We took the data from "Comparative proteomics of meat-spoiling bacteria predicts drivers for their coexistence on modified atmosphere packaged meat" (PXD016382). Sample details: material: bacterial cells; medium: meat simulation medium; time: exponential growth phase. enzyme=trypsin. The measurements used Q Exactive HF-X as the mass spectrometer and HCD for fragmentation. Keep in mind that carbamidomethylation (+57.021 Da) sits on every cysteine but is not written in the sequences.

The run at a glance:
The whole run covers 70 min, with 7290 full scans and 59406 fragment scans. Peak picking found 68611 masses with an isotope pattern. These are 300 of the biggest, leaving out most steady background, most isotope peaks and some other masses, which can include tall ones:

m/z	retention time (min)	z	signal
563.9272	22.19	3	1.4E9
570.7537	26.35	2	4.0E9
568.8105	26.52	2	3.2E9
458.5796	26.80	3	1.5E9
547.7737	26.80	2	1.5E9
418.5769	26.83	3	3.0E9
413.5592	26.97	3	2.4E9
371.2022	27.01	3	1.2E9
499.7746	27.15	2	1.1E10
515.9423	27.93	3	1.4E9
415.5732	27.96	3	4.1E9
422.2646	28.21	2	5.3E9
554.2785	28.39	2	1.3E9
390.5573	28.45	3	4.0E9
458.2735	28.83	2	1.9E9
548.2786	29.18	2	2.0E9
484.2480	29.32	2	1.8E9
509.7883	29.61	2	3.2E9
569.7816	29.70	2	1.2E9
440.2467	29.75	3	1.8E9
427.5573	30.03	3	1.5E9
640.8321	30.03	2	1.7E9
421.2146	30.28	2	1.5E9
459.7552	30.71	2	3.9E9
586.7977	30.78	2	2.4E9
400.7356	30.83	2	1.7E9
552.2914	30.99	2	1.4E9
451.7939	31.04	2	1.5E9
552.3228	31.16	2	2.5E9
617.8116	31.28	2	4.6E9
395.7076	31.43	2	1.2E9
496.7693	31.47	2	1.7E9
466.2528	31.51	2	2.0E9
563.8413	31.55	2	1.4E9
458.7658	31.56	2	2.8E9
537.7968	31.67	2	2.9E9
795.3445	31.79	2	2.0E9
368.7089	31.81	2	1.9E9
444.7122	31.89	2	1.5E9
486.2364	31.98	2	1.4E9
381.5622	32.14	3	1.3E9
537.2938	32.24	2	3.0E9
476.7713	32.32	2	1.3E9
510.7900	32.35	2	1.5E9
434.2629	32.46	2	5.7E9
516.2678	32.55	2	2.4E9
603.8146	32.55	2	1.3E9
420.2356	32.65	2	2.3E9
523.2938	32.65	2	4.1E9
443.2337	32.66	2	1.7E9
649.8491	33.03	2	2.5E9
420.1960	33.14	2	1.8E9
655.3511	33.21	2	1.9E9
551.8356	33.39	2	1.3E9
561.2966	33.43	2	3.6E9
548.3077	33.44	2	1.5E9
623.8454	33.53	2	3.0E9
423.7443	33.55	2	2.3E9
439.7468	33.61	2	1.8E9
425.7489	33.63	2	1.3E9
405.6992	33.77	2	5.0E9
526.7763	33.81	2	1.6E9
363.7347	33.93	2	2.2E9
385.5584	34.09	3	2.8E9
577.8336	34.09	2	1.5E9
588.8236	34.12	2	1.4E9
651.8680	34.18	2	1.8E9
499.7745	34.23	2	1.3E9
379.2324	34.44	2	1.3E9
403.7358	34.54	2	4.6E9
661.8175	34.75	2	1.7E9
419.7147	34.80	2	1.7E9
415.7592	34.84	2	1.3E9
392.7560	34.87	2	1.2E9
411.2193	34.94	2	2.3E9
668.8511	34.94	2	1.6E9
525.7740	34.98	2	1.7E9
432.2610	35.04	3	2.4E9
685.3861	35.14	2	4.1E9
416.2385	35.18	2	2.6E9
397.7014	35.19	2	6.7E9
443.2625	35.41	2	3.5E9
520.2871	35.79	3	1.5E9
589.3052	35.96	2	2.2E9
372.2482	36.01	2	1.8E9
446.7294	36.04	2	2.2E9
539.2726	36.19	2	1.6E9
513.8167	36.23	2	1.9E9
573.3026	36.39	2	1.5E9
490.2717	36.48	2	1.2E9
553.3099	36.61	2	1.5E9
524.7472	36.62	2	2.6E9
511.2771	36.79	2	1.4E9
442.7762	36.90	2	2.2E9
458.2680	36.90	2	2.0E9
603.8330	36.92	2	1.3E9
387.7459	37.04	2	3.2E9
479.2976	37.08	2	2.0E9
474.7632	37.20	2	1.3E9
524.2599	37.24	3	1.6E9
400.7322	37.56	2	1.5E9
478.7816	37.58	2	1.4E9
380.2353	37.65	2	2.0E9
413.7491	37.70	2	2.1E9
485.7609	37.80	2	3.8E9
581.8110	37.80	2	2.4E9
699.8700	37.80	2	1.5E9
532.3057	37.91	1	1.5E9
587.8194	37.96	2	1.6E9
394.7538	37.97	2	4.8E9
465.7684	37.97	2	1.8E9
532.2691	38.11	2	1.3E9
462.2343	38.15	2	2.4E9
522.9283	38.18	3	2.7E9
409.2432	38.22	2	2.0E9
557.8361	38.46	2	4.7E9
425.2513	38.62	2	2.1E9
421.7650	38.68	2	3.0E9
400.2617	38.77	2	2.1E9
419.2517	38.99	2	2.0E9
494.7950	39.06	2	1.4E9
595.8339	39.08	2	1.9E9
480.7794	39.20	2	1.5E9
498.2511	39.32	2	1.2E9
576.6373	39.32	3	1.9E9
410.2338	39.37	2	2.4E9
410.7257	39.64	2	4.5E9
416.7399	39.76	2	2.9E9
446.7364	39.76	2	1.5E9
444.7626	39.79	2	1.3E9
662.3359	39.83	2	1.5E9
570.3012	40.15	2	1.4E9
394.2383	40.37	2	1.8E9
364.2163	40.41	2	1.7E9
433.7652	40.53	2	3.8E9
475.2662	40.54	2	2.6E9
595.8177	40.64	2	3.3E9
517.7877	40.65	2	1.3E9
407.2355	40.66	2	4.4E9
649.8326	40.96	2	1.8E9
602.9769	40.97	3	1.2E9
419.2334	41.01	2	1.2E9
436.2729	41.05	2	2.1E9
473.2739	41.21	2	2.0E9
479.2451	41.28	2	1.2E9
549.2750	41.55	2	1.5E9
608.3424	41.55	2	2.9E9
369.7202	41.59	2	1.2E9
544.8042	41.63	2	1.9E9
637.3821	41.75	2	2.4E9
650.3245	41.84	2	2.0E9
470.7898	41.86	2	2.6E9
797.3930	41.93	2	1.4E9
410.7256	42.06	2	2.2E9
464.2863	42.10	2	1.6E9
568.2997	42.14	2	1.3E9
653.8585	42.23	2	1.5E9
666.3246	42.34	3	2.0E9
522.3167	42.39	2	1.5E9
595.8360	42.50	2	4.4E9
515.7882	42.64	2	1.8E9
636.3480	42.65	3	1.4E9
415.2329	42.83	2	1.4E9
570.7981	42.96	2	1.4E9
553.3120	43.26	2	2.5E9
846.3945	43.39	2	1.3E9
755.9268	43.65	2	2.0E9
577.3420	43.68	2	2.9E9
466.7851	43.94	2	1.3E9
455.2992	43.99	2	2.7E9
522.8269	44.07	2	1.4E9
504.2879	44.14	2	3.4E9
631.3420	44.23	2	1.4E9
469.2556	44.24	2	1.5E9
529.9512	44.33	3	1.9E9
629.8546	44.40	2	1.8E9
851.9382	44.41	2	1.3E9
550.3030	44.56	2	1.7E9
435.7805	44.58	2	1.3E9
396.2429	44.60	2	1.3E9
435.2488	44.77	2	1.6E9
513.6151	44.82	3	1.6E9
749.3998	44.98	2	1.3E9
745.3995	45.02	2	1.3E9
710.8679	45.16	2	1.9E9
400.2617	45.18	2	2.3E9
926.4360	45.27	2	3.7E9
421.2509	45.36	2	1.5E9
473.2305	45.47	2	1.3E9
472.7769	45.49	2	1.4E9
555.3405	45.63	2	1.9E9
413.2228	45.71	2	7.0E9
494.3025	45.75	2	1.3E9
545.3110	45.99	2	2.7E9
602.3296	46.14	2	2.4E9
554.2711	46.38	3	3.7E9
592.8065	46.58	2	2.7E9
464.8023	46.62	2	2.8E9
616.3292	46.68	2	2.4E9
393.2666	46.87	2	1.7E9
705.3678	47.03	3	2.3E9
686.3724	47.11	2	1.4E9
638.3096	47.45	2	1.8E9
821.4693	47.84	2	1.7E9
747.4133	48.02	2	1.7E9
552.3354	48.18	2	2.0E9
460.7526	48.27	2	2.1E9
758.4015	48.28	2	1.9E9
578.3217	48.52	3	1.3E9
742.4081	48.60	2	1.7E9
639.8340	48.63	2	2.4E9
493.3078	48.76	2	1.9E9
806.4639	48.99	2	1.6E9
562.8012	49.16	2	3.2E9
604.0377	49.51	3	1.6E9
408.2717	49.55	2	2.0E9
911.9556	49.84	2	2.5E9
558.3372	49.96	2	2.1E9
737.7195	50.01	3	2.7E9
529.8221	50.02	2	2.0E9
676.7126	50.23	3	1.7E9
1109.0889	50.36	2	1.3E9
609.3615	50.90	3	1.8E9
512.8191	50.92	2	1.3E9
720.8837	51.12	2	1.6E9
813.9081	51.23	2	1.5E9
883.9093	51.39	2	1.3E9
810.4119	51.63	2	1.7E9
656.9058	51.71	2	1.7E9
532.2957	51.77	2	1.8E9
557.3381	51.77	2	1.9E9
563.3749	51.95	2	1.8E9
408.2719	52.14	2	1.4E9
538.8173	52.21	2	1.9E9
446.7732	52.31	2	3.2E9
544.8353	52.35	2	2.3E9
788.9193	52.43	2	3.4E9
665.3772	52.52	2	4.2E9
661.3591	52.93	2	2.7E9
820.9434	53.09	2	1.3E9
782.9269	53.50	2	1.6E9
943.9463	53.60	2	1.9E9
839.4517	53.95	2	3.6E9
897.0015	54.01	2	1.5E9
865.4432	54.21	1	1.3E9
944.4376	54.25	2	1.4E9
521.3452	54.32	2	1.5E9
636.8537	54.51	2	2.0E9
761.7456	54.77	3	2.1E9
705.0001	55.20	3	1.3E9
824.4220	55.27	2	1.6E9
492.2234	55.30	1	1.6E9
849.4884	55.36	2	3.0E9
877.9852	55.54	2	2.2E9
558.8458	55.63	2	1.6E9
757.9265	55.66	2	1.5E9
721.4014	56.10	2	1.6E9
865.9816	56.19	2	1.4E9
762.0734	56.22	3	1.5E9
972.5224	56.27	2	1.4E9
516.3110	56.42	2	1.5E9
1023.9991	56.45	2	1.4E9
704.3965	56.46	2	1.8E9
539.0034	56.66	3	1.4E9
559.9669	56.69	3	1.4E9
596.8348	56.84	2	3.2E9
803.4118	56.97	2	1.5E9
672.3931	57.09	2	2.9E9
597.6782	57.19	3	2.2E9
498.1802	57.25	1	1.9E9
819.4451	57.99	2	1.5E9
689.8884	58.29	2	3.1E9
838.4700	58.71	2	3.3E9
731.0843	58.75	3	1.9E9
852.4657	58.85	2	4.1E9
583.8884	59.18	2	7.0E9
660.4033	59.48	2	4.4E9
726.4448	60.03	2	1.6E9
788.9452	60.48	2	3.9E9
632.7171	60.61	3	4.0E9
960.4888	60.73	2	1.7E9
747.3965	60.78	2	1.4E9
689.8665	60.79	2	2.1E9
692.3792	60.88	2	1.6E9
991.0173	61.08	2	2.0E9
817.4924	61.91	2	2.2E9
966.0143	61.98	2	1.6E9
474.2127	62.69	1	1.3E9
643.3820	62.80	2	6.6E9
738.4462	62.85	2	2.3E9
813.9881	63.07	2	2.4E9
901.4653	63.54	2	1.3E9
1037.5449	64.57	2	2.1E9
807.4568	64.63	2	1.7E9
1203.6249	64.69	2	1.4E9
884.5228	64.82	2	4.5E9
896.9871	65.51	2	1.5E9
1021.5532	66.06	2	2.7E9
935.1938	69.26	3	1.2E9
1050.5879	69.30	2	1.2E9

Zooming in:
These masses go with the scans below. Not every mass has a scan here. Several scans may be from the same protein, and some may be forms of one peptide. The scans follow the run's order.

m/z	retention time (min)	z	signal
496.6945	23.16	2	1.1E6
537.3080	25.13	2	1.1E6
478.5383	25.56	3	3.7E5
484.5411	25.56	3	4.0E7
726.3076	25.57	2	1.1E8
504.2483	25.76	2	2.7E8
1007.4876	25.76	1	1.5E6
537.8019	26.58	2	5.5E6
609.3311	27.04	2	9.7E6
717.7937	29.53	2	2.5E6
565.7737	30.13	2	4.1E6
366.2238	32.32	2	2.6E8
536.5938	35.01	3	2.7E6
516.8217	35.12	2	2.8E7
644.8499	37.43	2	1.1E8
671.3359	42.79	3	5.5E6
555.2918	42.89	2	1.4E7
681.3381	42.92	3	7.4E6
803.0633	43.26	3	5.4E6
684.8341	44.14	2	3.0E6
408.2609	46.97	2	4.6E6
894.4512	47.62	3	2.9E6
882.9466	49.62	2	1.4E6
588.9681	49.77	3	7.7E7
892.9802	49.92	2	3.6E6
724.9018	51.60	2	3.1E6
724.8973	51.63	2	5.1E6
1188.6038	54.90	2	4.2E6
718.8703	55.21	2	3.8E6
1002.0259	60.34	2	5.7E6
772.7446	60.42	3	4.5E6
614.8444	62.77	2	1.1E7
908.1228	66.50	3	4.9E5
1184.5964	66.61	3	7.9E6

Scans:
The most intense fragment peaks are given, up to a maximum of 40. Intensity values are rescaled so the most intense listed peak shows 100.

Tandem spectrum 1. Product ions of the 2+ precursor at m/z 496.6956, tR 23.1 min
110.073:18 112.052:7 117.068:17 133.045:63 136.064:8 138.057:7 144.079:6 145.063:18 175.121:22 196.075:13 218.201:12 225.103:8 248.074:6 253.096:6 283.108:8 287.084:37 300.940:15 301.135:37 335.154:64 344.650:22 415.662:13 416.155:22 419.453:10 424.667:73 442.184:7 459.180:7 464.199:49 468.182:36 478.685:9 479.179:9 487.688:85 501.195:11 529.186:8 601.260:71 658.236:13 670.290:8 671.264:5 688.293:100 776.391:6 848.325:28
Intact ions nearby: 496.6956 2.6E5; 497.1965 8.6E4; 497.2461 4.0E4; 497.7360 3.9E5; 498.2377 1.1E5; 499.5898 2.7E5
Fragment annotation: 110.073 immonium H; 117.068 a2; 133.045 immonium C(cam); 145.063 b2; 175.121 y1; 225.103 internal SH; 248.074 internal SC; 287.084 b3-H2O; 301.135 y4 2+; 335.154 y2; 344.650 y5 2+; 415.662 y6-H2O 2+; 416.155 y6-NH3 2+; 424.667 y6 2+; 459.180 y7-H2O 2+; 464.199 y3; 468.182 y7 2+; 487.688 precursor-H2O 2+; 501.195 a5; 529.186 b5; 601.260 y4; 658.236 b6; 671.264 y5-NH3; 688.293 y5; 848.325 y6
Possible peptides:
* GSCSHECR (prob. 0.99)

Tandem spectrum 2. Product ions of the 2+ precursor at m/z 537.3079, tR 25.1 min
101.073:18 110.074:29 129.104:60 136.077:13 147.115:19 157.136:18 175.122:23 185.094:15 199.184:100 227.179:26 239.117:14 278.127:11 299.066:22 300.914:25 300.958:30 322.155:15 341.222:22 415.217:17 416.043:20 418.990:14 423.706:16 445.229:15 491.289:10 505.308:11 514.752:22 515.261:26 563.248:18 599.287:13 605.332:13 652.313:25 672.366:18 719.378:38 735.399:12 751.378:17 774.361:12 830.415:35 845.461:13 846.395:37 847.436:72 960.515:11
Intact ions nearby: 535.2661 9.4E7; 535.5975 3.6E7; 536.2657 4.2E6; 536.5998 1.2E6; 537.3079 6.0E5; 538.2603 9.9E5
Fragment annotation: 101.073 immonium Q; 129.104 y1-H2O; 147.115 y1; 199.184 a2; 227.179 b2; 415.217 y8-H2O 2+; 491.289 y5; 605.332 y6; 719.378 y7; 830.415 y8-NH3; 847.436 y8
Possible peptides:
* IIQNNTSGVK (prob. 0.99)

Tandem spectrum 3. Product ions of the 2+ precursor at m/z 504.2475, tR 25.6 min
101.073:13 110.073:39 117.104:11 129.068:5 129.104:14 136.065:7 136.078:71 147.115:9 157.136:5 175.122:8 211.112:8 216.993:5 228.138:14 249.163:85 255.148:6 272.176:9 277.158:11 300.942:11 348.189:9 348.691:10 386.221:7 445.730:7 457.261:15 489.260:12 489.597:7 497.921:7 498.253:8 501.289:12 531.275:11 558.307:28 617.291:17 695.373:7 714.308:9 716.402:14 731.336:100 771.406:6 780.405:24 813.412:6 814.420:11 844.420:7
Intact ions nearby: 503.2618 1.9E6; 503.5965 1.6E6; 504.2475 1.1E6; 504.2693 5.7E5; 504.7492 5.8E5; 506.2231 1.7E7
Fragment annotation: 136.078 immonium Y; 175.122 y1; 228.138 internal IN; 249.163 a2; 255.148 y2-NH3; 272.176 y2; 277.158 b2; 386.221 y3; 457.261 y4; 617.291 y5; 714.308 y6-NH3; 731.336 y6; 844.420 y7
Possible peptides:
* YINCANPR (prob. 0.99)

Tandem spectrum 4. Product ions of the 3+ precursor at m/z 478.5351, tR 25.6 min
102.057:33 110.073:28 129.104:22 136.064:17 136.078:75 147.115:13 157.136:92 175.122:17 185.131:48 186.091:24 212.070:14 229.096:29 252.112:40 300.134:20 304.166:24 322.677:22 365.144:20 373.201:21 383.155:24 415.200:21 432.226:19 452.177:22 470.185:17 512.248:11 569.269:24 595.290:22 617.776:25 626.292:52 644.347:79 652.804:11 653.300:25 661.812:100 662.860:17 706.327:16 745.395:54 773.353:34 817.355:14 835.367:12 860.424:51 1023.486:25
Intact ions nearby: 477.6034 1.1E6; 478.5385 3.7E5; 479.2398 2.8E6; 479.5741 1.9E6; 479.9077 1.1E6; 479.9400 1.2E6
Fragment annotation: 102.057 immonium E; 110.073 immonium H; 136.078 immonium Y; 175.122 y1; 252.112 b2; 304.166 y2; 365.144 b3-H2O; 383.155 b3; 415.200 y3-NH3; 432.226 y3; 452.177 b4-H2O; 470.185 b4; 595.290 y4; 706.327 y5; 817.355 y6-H2O; 835.367 y6
Possible peptides:
* HNMSEEE(-h2o)YQER (prob. 0.75)
* HNMSEE(-h2o)EYQER (prob. 0.15)
The site of the modification is ambiguous.

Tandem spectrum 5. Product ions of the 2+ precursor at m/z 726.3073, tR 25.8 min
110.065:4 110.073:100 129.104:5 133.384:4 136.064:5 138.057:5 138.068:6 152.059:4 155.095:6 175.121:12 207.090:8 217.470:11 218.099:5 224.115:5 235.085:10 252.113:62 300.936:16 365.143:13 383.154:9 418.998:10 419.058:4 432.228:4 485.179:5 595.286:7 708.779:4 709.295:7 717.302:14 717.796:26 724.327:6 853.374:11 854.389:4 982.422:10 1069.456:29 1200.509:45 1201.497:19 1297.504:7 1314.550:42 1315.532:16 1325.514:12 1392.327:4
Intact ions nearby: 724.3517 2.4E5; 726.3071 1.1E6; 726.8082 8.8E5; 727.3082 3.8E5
Fragment annotation: 110.073 immonium H; 175.121 y1; 224.115 a2; 235.085 b2-NH3; 252.113 b2; 365.143 b3-H2O; 383.154 b3; 432.228 y3; 595.286 y4; 717.302 precursor-H2O 2+; 717.796 precursor-NH3 2+; 724.327 y5; 853.374 y6; 982.422 y7; 1069.456 y8; 1200.509 y9; 1297.504 y10-NH3; 1314.550 y10
Possible peptides:
* HNMSEEEYQER (prob. 0.99)

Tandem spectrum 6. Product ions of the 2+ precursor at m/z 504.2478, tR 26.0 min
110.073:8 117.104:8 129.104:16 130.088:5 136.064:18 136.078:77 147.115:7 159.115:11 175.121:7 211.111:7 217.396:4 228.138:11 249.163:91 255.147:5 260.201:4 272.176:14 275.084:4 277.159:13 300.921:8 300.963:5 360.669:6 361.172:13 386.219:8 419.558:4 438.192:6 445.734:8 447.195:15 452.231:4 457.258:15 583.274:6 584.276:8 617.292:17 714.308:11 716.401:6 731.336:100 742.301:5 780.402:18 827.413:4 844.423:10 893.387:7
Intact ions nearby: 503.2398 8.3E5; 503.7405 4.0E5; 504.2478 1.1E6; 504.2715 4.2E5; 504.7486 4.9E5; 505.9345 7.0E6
Same precursor as scan 3 and at about the same time. Shared peaks include that scan's b2, y1, y2, y3, y4, y5, y6 and y7.
Fragment annotation: 136.078 immonium Y; 175.121 y1; 228.138 internal IN; 249.163 a2; 255.147 y2-NH3; 272.176 y2; 275.084 internal NC; 277.159 b2; 386.219 y3; 457.258 y4; 617.292 y5; 714.308 y6-NH3; 731.336 y6; 844.423 y7
Possible peptides:
* YINCANPR (prob. 0.99)

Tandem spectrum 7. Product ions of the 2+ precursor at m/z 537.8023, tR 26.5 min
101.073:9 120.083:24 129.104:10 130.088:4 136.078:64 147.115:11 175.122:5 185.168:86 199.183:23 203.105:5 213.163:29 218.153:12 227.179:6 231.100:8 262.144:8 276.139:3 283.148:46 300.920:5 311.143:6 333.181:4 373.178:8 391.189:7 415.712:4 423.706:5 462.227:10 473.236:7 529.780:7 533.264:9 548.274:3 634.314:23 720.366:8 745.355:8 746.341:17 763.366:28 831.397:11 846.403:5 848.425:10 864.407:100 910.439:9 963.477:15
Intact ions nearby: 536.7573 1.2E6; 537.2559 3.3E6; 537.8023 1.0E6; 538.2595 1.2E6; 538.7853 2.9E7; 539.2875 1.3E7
Fragment annotation: 130.088 y1-NH3; 147.115 y1; 199.183 a2; 227.179 b2; 720.366 y7; 831.397 y8-NH3; 848.425 y8
Possible peptides:
* IIQNN(deam)TSGVK (prob. 0.15)
* IIQN(deam)NTSGVK (prob. 0.10)
The site of the modification is ambiguous.

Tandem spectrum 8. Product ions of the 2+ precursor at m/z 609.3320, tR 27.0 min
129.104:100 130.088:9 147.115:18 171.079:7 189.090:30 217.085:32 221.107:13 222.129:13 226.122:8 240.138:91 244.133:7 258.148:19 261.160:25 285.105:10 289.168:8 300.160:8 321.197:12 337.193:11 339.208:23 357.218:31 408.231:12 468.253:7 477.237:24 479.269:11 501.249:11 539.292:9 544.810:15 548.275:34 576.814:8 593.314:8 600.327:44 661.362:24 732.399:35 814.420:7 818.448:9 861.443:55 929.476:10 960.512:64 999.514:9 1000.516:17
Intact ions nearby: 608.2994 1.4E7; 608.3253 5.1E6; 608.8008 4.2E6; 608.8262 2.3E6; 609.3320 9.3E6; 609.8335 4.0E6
Fragment annotation: 129.104 y1-H2O; 130.088 y1-NH3; 147.115 y1; 189.090 internal SE-CO; 217.085 internal SE; 240.138 b2-H2O; 244.133 y2-NH3; 258.148 b2; 261.160 y2; 300.160 internal VEA; 339.208 b3-H2O; 357.218 b3; 468.253 b4-H2O; 477.237 y4; 539.292 b5-H2O; 544.810 y10 2+; 548.275 y5; 600.327 precursor-H2O 2+; 661.362 y6; 732.399 y7; 861.443 y8; 960.512 y9
Possible peptides:
* EKVEALASENK (prob. 0.99)

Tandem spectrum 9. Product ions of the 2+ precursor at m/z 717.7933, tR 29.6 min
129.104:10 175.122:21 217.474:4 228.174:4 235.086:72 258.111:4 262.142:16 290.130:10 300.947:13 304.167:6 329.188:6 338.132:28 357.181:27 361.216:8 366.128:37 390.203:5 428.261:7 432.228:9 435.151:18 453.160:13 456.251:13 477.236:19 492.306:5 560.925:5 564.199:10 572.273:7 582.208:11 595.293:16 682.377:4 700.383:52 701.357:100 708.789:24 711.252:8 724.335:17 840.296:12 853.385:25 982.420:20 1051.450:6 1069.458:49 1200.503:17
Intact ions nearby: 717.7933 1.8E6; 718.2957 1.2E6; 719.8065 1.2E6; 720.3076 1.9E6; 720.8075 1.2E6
Compared with scan 5, this peptide measures about 17.03 Da lighter. The peaks in common include scan 5's y1, y3, y4, y5, y6, y7, y8 and y9. Shifted by that mass: that scan's b2 to 235.086, b3 to 366.128.
Fragment annotation: 175.122 y1; 235.086 b2; 258.111 internal QE; 304.167 y2; 338.132 a3; 366.128 b3; 432.228 y3; 435.151 b4-H2O; 453.160 b4; 564.199 b5-H2O; 582.208 b5; 595.293 y4; 708.789 precursor-H2O 2+; 711.252 b6; 724.335 y5; 840.296 b7; 853.385 y6; 982.420 y7; 1051.450 y8-H2O; 1069.458 y8; 1200.503 y9
Possible peptides:
* HN(-nh3)MSEEEYQER (prob. 0.75)

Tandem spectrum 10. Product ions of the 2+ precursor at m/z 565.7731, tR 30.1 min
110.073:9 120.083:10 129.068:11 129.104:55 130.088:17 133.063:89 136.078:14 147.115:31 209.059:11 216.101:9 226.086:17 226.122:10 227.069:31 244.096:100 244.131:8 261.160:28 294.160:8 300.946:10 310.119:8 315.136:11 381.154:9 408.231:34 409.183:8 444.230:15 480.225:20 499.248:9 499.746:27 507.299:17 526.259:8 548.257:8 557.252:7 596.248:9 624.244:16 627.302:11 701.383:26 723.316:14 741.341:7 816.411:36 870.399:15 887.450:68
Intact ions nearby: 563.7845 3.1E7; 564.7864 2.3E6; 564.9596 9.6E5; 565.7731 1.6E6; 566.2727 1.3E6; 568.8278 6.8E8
Fragment annotation: 110.073 immonium H; 120.083 immonium F; 129.104 y1-H2O; 130.088 y1-NH3; 147.115 y1; 216.101 a2; 226.086 b2-H2O; 227.069 b2-NH3; 244.096 b2; 244.131 y2-NH3; 261.160 y2; 294.160 internal GHV; 310.119 internal DGH; 315.136 b3; 381.154 internal ADGH; 408.231 y3; 444.230 y8 2+; 499.746 y9-NH3 2+; 507.299 y4; 596.248 a6; 624.244 b6; 701.383 y6; 723.316 b7; 816.411 y7; 887.450 y8
Possible peptides:
* DQADGHVFNK (prob. 0.99)

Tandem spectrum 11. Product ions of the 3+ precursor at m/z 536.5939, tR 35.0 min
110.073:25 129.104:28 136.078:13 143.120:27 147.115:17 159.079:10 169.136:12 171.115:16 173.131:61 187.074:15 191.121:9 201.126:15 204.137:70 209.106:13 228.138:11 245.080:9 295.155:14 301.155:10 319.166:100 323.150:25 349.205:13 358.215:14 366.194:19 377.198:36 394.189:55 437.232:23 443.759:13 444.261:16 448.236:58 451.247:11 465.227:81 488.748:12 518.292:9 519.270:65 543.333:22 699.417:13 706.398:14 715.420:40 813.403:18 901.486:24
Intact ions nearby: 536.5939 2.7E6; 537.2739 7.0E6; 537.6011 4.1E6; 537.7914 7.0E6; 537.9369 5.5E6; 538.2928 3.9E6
Fragment annotation: 110.073 immonium H; 136.078 immonium Y; 147.115 y1; 173.131 a2; 201.126 b2; 813.403 y7
Possible peptides:
* TVEDVSYPHTMAEK via the M+1 peak (prob. 0.30)

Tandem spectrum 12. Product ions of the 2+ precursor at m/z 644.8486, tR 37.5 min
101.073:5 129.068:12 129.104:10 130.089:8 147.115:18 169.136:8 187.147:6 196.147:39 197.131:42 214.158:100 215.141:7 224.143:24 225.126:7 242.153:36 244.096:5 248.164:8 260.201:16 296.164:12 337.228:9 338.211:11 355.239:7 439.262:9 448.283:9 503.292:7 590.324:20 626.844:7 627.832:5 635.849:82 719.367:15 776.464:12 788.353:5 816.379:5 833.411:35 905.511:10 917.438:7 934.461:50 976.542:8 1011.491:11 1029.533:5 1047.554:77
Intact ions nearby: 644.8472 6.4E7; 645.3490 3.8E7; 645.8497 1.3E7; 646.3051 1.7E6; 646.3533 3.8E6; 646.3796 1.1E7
Fragment annotation: 101.073 a1; 129.104 y1-H2O; 130.089 y1-NH3; 147.115 y1; 187.147 internal LT-CO; 197.131 internal LT-H2O; 214.158 a2; 215.141 internal LT; 224.143 b2-H2O; 225.126 b2-NH3; 242.153 b2; 244.096 internal NE; 260.201 y2; 337.228 b3-H2O; 338.211 b3-NH3; 355.239 b3; 439.262 b4-NH3; 503.292 y4; 590.324 y5; 635.849 precursor-H2O 2+; 719.367 y6; 816.379 y7-NH3; 833.411 y7; 917.438 y8-NH3; 934.461 y8; 1011.491 b9-H2O; 1029.533 y9-H2O; 1047.554 y9
Possible peptides:
* QILTNESNELK (prob. 0.99)
Further peaks fit a co-eluting peptide: QIAAETQVSITK, 2+, precursor 644.87. Ions: 248.164 y2; 448.283 y4; 776.464 y7; 905.511 y8; 976.542 y9

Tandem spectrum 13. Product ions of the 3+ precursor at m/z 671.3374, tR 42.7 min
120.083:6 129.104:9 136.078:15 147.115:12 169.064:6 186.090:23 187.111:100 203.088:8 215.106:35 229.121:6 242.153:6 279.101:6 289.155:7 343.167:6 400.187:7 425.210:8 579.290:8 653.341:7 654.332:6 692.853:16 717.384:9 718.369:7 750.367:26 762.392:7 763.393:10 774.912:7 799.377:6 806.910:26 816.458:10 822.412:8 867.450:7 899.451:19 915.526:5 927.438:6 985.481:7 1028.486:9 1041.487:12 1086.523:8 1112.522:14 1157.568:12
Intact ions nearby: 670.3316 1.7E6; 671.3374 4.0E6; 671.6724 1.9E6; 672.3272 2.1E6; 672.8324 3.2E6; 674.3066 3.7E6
Fragment annotation: 129.104 y1-H2O; 136.078 immonium Y; 147.115 y1; 186.090 internal GQ; 187.111 a2; 215.106 b2; 229.121 internal LD; 242.153 internal QL; 343.167 internal LDGG; 400.187 b4; 579.290 y10 2+; 692.853 y13 2+; 718.369 y14-CH4SO 2+; 750.367 y14 2+; 774.912 y15-CH4SO 2+; 806.910 y15 2+; 822.412 y7; 867.450 y17-CH4SO 2+; 899.451 y17 2+; 985.481 y8; 1086.523 y9; 1157.568 y10
Possible peptides:
* DVGQLDGGIATYGKDEM(ox)VK (prob. 0.99)

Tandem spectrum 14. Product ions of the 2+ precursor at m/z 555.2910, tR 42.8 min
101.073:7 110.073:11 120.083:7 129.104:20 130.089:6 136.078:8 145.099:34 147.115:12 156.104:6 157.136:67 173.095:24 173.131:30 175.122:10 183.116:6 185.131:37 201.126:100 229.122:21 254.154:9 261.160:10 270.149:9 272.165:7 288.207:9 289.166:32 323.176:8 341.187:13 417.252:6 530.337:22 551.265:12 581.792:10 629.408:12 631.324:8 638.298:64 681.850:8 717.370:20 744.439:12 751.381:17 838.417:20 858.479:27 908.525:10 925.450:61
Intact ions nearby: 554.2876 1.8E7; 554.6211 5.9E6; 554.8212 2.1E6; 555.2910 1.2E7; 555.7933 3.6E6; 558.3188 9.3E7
Fragment annotation: 120.083 immonium F; 157.136 a2; 173.131 internal LS-CO; 175.122 y1; 183.116 internal LS-H2O; 185.131 b2; 201.126 internal LS; 254.154 b3-H2O; 272.165 b3; 289.166 y2; 341.187 b4-H2O; 551.265 y4; 638.298 y5; 751.381 y6; 838.417 y7; 925.450 y8
Possible peptides:
* ALSSISFDNR (prob. 0.99)

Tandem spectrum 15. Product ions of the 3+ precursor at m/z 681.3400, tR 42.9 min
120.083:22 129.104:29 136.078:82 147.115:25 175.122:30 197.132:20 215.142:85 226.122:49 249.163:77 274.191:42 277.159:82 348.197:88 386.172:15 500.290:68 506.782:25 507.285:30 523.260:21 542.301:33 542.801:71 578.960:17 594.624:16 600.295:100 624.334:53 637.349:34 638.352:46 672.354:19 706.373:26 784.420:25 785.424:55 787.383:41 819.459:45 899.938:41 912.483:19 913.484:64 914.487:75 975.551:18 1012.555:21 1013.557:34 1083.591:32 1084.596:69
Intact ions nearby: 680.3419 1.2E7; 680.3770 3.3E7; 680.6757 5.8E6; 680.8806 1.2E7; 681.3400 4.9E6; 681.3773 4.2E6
Fragment annotation: 147.115 y1; 215.142 a2; 523.260 y8 2+; 787.383 y12 2+; 899.938 y14 2+
Possible peptides:
* ELPQWVQDHKDELM(ox)EK via the M+1 peak (prob. 0.45)

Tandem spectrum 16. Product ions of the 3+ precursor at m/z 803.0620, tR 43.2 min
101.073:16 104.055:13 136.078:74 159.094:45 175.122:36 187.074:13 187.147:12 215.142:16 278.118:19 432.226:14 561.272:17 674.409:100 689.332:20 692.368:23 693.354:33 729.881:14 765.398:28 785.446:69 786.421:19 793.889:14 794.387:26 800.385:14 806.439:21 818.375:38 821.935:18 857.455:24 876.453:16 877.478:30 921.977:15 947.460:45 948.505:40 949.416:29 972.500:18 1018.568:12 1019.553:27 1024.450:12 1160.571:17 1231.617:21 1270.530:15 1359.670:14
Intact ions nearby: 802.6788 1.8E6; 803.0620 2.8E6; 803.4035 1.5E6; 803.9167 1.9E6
Fragment annotation: 101.073 immonium Q; 136.078 immonium Y; 175.122 y1; 187.074 b2; 729.881 y13 2+; 765.398 y14 2+; 821.935 y15 2+; 857.455 y16 2+; 921.977 y17 2+; 947.460 y8; 972.500 y18 2+; 1160.571 y10; 1231.617 y11; 1359.670 y12
Possible peptides:
* ADYNTEAIAVQANVADEDDVKR (prob. 0.90)

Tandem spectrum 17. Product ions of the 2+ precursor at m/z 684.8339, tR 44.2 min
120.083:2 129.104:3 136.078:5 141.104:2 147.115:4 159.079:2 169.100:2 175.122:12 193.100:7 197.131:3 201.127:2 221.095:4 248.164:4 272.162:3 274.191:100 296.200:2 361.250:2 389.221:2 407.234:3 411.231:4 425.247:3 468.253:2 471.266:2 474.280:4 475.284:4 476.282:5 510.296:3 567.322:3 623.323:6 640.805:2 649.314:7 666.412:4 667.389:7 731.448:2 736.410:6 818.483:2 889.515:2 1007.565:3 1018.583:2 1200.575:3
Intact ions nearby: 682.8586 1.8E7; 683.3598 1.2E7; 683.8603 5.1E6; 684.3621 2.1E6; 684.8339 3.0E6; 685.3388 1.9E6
Fragment annotation: 120.083 immonium F; 129.104 y1-H2O; 136.078 immonium Y; 141.104 a2; 147.115 y1; 169.100 b2; 248.164 y2; 361.250 y3; 640.805 y11-NH3 2+; 649.314 y11 2+; 1200.575 y10
Possible peptides:
* APGNNYDEFLTK (prob. 0.90)

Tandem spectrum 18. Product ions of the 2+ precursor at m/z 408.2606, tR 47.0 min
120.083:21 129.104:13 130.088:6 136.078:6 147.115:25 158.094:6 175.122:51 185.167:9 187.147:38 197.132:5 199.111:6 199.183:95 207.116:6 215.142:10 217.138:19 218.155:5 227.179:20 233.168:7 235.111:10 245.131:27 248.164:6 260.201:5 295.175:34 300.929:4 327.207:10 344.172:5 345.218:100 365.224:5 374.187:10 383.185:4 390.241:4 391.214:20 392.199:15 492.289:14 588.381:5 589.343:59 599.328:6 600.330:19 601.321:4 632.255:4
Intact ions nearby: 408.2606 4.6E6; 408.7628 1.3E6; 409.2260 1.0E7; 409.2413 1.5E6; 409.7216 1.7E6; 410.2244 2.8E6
Fragment annotation: 120.083 immonium F; 129.104 y1-H2O; 130.088 y1-NH3; 147.115 y1; 199.111 internal PT; 199.183 a2; 217.138 internal PF-CO; 227.179 b2; 245.131 internal PF; 248.164 y2; 295.175 y5 2+; 327.207 y3-H2O; 345.218 y3; 492.289 y4; 589.343 y5
Possible peptides:
* LLPFPTK (prob. 0.95)

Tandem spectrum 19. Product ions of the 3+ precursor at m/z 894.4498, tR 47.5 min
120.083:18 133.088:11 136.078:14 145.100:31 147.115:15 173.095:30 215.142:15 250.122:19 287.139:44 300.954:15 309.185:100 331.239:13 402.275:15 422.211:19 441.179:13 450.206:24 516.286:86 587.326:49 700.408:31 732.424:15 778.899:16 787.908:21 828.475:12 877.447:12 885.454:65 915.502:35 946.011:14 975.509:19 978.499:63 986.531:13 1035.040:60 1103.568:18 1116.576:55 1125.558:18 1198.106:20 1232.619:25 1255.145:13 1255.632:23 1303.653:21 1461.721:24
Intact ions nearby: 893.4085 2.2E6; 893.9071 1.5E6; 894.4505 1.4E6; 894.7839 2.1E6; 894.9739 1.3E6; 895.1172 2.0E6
Fragment annotation: 136.078 immonium Y; 145.100 a2; 147.115 y1; 173.095 b2; 287.139 b3; 422.211 a4; 450.206 b4; 516.286 y5; 587.326 y6; 700.408 y7; 778.899 y16 2+; 828.475 y8; 885.454 y18 2+; 915.502 y9; 978.499 y19 2+; 986.531 y10; 1035.040 y20 2+; 1116.576 y21 2+; 1125.558 b9; 1198.106 y22 2+
Possible peptides:
* TANYYLWGRPDTGEAASQLAPNSAK (prob. 0.99)

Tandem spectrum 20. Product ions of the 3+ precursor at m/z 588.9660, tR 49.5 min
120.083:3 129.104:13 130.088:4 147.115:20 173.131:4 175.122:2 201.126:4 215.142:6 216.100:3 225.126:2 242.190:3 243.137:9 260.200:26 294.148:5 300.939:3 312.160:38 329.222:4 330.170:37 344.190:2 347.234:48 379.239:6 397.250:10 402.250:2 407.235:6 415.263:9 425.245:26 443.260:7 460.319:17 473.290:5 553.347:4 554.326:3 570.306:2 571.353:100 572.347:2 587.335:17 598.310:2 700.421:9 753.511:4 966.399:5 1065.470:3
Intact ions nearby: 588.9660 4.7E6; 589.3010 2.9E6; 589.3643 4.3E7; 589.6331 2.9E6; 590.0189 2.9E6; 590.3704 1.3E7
Fragment annotation: 120.083 immonium F; 175.122 y1; 402.250 y3; 473.290 y4; 570.306 y5-NH3; 587.335 y5; 700.421 y6; 966.399 b8; 1065.470 b9
Possible peptides:
* MKAEEFDDVINANLR (prob. 0.90)

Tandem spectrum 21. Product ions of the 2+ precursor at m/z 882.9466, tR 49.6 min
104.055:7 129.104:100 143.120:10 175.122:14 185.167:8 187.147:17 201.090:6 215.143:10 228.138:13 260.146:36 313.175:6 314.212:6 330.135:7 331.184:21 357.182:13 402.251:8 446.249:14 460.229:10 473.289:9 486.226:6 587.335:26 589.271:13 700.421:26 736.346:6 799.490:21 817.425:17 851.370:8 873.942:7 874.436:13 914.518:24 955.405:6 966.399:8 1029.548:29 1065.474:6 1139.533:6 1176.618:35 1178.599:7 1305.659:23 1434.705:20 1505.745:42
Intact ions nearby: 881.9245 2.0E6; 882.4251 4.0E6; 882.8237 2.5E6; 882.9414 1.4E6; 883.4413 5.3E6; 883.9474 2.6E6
The same neutral mass as scan 20, in a different charge state and at about the same time. Recurring here: scan 20's b8, b9, y1, y3, y4, y5 and y6.
Fragment annotation: 104.055 immonium M; 175.122 y1; 201.090 internal AE; 228.138 internal IN; 260.146 b2; 313.175 b3-H2O; 330.135 internal AEE; 331.184 b3; 402.251 y3; 460.229 b4; 473.289 y4; 587.335 y5; 589.271 b5; 700.421 y6; 736.346 b6; 799.490 y7; 817.425 y14 2+; 851.370 b7; 873.942 precursor-H2O 2+; 874.436 precursor-NH3 2+; 914.518 y8; 966.399 b8; 1029.548 y9; 1065.474 b9; 1176.618 y10; 1305.659 y11; 1434.705 y12; 1505.745 y13
Possible peptides:
* MKAEEFDDVINANLR (prob. 0.99)

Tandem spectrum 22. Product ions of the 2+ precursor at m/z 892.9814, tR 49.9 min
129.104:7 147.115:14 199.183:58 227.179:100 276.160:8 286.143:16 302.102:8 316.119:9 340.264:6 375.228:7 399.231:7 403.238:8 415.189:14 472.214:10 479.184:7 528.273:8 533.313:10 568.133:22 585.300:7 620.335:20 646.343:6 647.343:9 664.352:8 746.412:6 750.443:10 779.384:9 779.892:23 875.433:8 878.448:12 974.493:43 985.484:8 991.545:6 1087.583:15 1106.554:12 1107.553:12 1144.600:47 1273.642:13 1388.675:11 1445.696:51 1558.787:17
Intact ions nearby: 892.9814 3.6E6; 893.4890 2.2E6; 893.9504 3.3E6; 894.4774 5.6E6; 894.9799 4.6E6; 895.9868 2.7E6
Fragment annotation: 129.104 y1-H2O; 147.115 y1; 199.183 a2; 227.179 b2; 276.160 y2; 286.143 internal IGD; 302.102 internal GDE; 340.264 b3; 375.228 y3; 399.231 internal LIGD; 415.189 internal IGDE; 620.335 y6; 779.892 y16 2+; 974.493 y10; 1087.583 y11; 1144.600 y12; 1273.642 y13; 1388.675 y14; 1445.696 y15; 1558.787 y16
Possible peptides:
* ILIGDEGIN(-nh3)GTVSGTVEK (prob. 0.70)

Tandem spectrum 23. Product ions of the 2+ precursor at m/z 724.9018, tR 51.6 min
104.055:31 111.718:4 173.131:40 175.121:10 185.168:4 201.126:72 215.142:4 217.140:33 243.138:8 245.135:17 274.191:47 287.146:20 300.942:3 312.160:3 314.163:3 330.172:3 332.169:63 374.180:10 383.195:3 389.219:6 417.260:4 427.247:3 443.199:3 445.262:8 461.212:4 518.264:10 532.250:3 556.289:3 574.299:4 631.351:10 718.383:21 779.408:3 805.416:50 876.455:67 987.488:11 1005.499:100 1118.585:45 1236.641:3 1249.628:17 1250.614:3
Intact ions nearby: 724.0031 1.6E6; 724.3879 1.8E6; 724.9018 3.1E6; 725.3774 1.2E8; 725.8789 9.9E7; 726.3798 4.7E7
Fragment annotation: 104.055 immonium M; 185.168 a2; 201.126 y2-NH3; 779.408 y7
Possible peptides:
* VLSEQLLEMSTAK (prob. 0.60)

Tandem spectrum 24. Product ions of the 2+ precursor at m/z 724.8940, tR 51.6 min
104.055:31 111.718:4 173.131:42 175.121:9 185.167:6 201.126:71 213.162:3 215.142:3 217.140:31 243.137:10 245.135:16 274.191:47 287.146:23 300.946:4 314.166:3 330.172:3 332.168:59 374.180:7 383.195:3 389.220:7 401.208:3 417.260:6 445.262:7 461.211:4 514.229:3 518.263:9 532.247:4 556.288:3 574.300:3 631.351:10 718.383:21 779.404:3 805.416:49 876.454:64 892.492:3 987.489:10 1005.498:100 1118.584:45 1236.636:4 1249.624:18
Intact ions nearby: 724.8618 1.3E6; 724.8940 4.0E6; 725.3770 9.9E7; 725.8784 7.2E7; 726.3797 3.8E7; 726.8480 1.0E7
Fragment annotation: 104.055 immonium M; 185.167 a2; 201.126 y2-NH3; 213.162 b2; 779.404 y7; 892.492 y8; 1236.636 y11
Possible peptides:
* VLSEQLLEMSTAK (prob. 0.45)

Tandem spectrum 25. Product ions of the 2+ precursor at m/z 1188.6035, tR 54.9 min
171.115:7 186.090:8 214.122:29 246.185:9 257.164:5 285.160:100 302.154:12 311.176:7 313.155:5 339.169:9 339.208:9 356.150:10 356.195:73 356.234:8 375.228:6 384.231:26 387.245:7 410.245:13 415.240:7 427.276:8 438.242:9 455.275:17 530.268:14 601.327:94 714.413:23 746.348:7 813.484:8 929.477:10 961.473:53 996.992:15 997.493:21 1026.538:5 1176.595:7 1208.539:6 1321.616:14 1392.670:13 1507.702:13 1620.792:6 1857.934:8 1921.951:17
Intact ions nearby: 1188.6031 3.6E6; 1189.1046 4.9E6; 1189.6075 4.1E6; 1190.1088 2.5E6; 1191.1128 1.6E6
Fragment annotation: 171.115 internal AV; 186.090 internal NA; 214.122 b2; 246.185 y2; 257.164 a3; 285.160 b3; 302.154 internal PGF; 339.208 internal AVAP; 356.150 internal PEE; 356.195 internal NAVA; 356.234 a4; 375.228 y3; 384.231 b4; 415.240 internal PGFI; 438.242 b5-NH3; 530.268 internal PGFID; 601.327 y5; 714.413 y6; 813.484 y7; 929.477 y17-CH4SO 2+; 961.473 y17 2+; 996.992 y18 2+; 997.493 y18 2+ iso1; 1176.595 y10; 1392.670 y12; 1507.702 y13; 1620.792 y14; 1857.934 y17-CH4SO; 1921.951 y17
Possible peptides:
* VNAVAPGFIDTDM(ox)TDVLPEEVK (prob. 0.99)

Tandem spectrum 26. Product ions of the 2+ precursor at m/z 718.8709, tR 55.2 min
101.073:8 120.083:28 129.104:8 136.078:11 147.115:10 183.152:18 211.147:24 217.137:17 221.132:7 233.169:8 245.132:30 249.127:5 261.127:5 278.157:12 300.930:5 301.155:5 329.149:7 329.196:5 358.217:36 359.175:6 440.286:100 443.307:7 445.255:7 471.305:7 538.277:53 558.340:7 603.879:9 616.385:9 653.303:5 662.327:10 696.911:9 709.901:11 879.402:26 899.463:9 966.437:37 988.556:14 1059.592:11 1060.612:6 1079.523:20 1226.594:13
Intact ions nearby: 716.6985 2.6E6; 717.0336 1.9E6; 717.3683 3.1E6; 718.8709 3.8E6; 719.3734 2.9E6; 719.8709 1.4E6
Fragment annotation: 120.083 immonium F; 129.104 y1-H2O; 136.078 immonium Y; 147.115 y1; 183.152 a2; 211.147 b2; 217.137 internal PF-CO; 245.132 internal PF; 261.127 y2-NH3; 278.157 y2; 358.217 b3; 443.307 a4; 471.305 b4; 538.277 y4; 558.340 b5; 653.303 y5; 662.327 y11 2+; 879.402 y7; 899.463 b8; 966.437 y8; 1079.523 y9; 1226.594 y10
Possible peptides:
* LPFISPEDPYMK (prob. 0.99)

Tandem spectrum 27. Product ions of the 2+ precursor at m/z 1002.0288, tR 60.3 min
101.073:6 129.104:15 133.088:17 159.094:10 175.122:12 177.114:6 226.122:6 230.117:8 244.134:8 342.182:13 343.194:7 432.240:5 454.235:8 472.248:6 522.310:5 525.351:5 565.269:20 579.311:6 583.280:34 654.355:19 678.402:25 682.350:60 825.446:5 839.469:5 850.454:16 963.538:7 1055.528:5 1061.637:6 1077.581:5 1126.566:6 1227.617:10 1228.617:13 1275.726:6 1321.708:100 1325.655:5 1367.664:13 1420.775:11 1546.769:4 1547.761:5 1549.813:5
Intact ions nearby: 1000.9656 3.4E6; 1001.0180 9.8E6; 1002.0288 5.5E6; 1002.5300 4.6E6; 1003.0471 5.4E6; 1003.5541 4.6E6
Fragment annotation: 101.073 immonium Q; 175.122 y1; 244.134 internal DK; 454.235 b4; 472.248 internal VDKE; 522.310 y4; 565.269 b5-H2O; 583.280 b5; 654.355 a6; 678.402 y6; 682.350 b6; 839.469 y15 2+; 850.454 y8; 963.538 y9; 1077.581 y10; 1321.708 y12; 1325.655 b12; 1420.775 y13; 1549.813 y14
Possible peptides:
* (pyro)-QVDKEVPFNIGDGVSFIR (prob. 0.99)

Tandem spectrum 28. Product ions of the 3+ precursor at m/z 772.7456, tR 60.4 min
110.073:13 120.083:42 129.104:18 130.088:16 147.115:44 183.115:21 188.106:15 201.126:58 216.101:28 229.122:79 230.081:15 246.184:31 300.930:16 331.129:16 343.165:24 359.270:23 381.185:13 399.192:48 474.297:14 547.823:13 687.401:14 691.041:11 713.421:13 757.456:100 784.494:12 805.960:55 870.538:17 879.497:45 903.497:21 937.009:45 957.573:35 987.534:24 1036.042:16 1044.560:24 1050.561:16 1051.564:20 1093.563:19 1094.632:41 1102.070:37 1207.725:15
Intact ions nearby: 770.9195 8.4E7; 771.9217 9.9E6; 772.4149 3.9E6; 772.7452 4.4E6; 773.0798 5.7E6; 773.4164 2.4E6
Fragment annotation: 110.073 immonium H; 120.083 immonium F; 129.104 y1-H2O; 130.088 y1-NH3; 147.115 y1; 188.106 internal NT-CO; 201.126 a2; 216.101 internal NT; 229.122 b2; 230.081 internal DN; 246.184 y2; 331.129 internal DNT; 343.165 b3; 359.270 y3; 399.192 internal PSVD; 474.297 y4; 547.823 y10 2+; 713.421 y13 2+; 757.456 y7; 805.960 y15 2+; 870.538 y8; 879.497 y16 2+; 937.009 y17 2+; 957.573 y9; 987.534 y18 2+; 1036.042 y19-NH3 2+; 1044.560 y19 2+; 1093.563 y20-NH3 2+; 1094.632 y10; 1102.070 y20 2+; 1207.725 y11
Possible peptides:
* IDNTDFGQAFLHSIPSVDIVK (prob. 0.99)

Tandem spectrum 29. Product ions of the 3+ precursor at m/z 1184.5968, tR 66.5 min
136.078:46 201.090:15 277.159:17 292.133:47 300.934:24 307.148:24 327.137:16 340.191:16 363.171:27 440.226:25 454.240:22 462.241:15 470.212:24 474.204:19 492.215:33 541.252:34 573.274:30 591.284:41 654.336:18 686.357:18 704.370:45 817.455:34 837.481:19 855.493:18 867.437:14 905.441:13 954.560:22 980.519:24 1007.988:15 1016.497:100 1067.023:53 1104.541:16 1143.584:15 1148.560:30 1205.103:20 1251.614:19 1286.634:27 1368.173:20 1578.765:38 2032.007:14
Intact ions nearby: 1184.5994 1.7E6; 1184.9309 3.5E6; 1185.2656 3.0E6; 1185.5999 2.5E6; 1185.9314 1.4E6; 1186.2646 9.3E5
Fragment annotation: 136.078 immonium Y; 201.090 b2; 277.159 internal LY; 292.133 internal YQ; 307.148 y2; 327.137 internal YY; 340.191 internal PIE; 363.171 internal AYQ; 440.226 internal LYY; 462.241 internal AYQV; 470.212 y3; 474.204 b4-H2O; 492.215 b4; 541.252 y4; 573.274 b5-H2O; 591.284 b5; 654.336 y5; 686.357 b6-H2O; 704.370 b6; 817.455 b7; 905.441 y7; 980.519 b8; 1007.988 y17-NH3 2+; 1016.497 y17 2+; 1067.023 y18 2+; 1104.541 y9; 1143.584 b9; 1148.560 y19 2+; 1205.103 y20 2+; 1251.614 y10; 1286.634 y21 2+; 1368.173 y22 2+; 1578.765 y13; 2032.007 y17
Possible peptides:
* EAYQVLLYYLYTPIENPTEFAQNHLAYCK (prob. 0.99)

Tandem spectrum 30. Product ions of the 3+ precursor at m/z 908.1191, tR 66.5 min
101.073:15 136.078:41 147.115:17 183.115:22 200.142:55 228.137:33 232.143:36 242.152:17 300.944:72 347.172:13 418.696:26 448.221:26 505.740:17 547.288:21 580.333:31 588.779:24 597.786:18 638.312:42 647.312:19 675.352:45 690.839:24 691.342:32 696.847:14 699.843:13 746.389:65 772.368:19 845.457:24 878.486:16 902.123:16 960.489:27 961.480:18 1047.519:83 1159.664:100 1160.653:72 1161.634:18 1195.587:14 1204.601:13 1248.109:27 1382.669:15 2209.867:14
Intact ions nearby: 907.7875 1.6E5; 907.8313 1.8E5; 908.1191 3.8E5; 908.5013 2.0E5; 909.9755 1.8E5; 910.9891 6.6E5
Fragment annotation: 101.073 a1; 136.078 immonium Y; 200.142 a2; 228.137 b2; 232.143 y2; 347.172 y3; 448.221 y4; 547.288 y5; 675.352 y6; 746.389 y7; 845.457 y8; 960.489 y9; 1047.519 y10; 1195.587 b11-H2O; 1248.109 y23 2+
Possible peptides:
* QVSVN(deam)EYAHALADYLSDVAQVTDGR (prob. 0.55)
* QVSVNEYAHALADYLSDVAQVTDGR via the M+1 peak (prob. 0.30)
A deamidated peptide is hard to tell from a heavier isotope of the unmodified one.

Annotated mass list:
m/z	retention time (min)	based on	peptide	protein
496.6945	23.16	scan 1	GSCSHECR	ybfQ
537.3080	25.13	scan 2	IIQNNTSGVK	kdpC
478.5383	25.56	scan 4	HNMSEEE(-h2o)YQER (site uncertain)	ybfQ
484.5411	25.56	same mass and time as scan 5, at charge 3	HNMSEEEYQER	ybfQ
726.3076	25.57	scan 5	HNMSEEEYQER	ybfQ
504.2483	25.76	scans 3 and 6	YINCANPR	ybfQ
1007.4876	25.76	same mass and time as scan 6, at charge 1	YINCANPR	ybfQ
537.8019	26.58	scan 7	IIQNN(deam)TSGVK (only a guess)	kdpC, if the peptide is right
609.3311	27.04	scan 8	EKVEALASENK	murP
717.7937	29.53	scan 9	HN(-nh3)MSEEEYQER (uncertain)	ybfQ, if the peptide is right
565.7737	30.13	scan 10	DQADGHVFNK	ybfQ
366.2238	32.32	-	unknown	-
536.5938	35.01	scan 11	TVEDVSYPHTMAEK via the M+1 peak (only a guess)	dinG, if the peptide is right
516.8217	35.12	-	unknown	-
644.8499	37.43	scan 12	QILTNESNELK	ybfQ
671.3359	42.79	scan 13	DVGQLDGGIATYGKDEM(ox)VK	ybfQ
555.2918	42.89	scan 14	ALSSISFDNR	DUF2187 domain-containing protein (A0A1D2KIE5)
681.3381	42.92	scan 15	ELPQWVQDHKDELM(ox)EK via the M+1 peak (only a guess)	ybfQ, if the peptide is right
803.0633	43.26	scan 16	ADYNTEAIAVQANVADEDDVKR	fabG
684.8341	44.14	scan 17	APGNNYDEFLTK	dinG
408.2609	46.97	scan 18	LLPFPTK	dinG
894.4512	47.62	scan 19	TANYYLWGRPDTGEAASQLAPNSAK	kdpC
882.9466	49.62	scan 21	MKAEEFDDVINANLR	fabG
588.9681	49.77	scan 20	MKAEEFDDVINANLR	fabG
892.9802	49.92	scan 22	ILIGDEGIN(-nh3)GTVSGTVEK (uncertain)	ybfQ, if the peptide is right
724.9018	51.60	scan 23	VLSEQLLEMSTAK (uncertain)	dinG, if the peptide is right
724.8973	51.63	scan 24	VLSEQLLEMSTAK (only a guess)	dinG, if the peptide is right
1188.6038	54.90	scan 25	VNAVAPGFIDTDM(ox)TDVLPEEVK	fabG
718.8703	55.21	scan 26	LPFISPEDPYMK	dinG
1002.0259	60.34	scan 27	(pyro)-QVDKEVPFNIGDGVSFIR	DUF2187 domain-containing protein (A0A1D2KIE5)
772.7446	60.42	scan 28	IDNTDFGQAFLHSIPSVDIVK	dinG
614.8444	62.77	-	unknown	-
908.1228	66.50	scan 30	QVSVN(deam)EYAHALADYLSDVAQVTDGR (uncertain)	dinG
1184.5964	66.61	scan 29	EAYQVLLYYLYTPIENPTEFAQNHLAYCK	ybfQ

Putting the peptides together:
- Scans 1, 3, 4, 5, 6, 10, 12, 13 and 29: 7 peptides of tRNA uridine(34) hydroxylase (ybfQ, A0A1D2JTH6). These scans cover residues 6-34, 81-90, 202-220, 260-267, 271-281, 284-291 and 302-312 of its 320 residues. Scans 9, 15 and 22 may belong here too.
- Scans 2 and 19: 2 peptides of Potassium-transporting ATPase KdpC subunit (kdpC, A0A1D2KLK2). These scans cover residues 68-92 and 157-166 of its 191 residues. Scan 7 may belong here too.
- Scans 14 and 27: 2 peptides of DUF2187 domain-containing protein (BTBSAS_100007, A0A1D2KIE5). These scans cover residues 3-12 and 15-32 of its 74 residues.
- Scans 16, 20, 21 and 25: 3 peptides of 3-oxoacyl-[acyl-carrier-protein] reductase (fabG, A0A1D2K7E9). These scans cover residues 52-73, 103-117 and 181-202 of its 248 residues.
- Scans 17, 18, 26, 28 and 30: 5 peptides of 3'-5' exonuclease DinG (dinG, A0A1D2LZY0). These scans cover residues 335-341, 363-374, 724-748, 827-838 and 888-908 of its 930 residues. Scans 11, 23 and 24 may belong here too.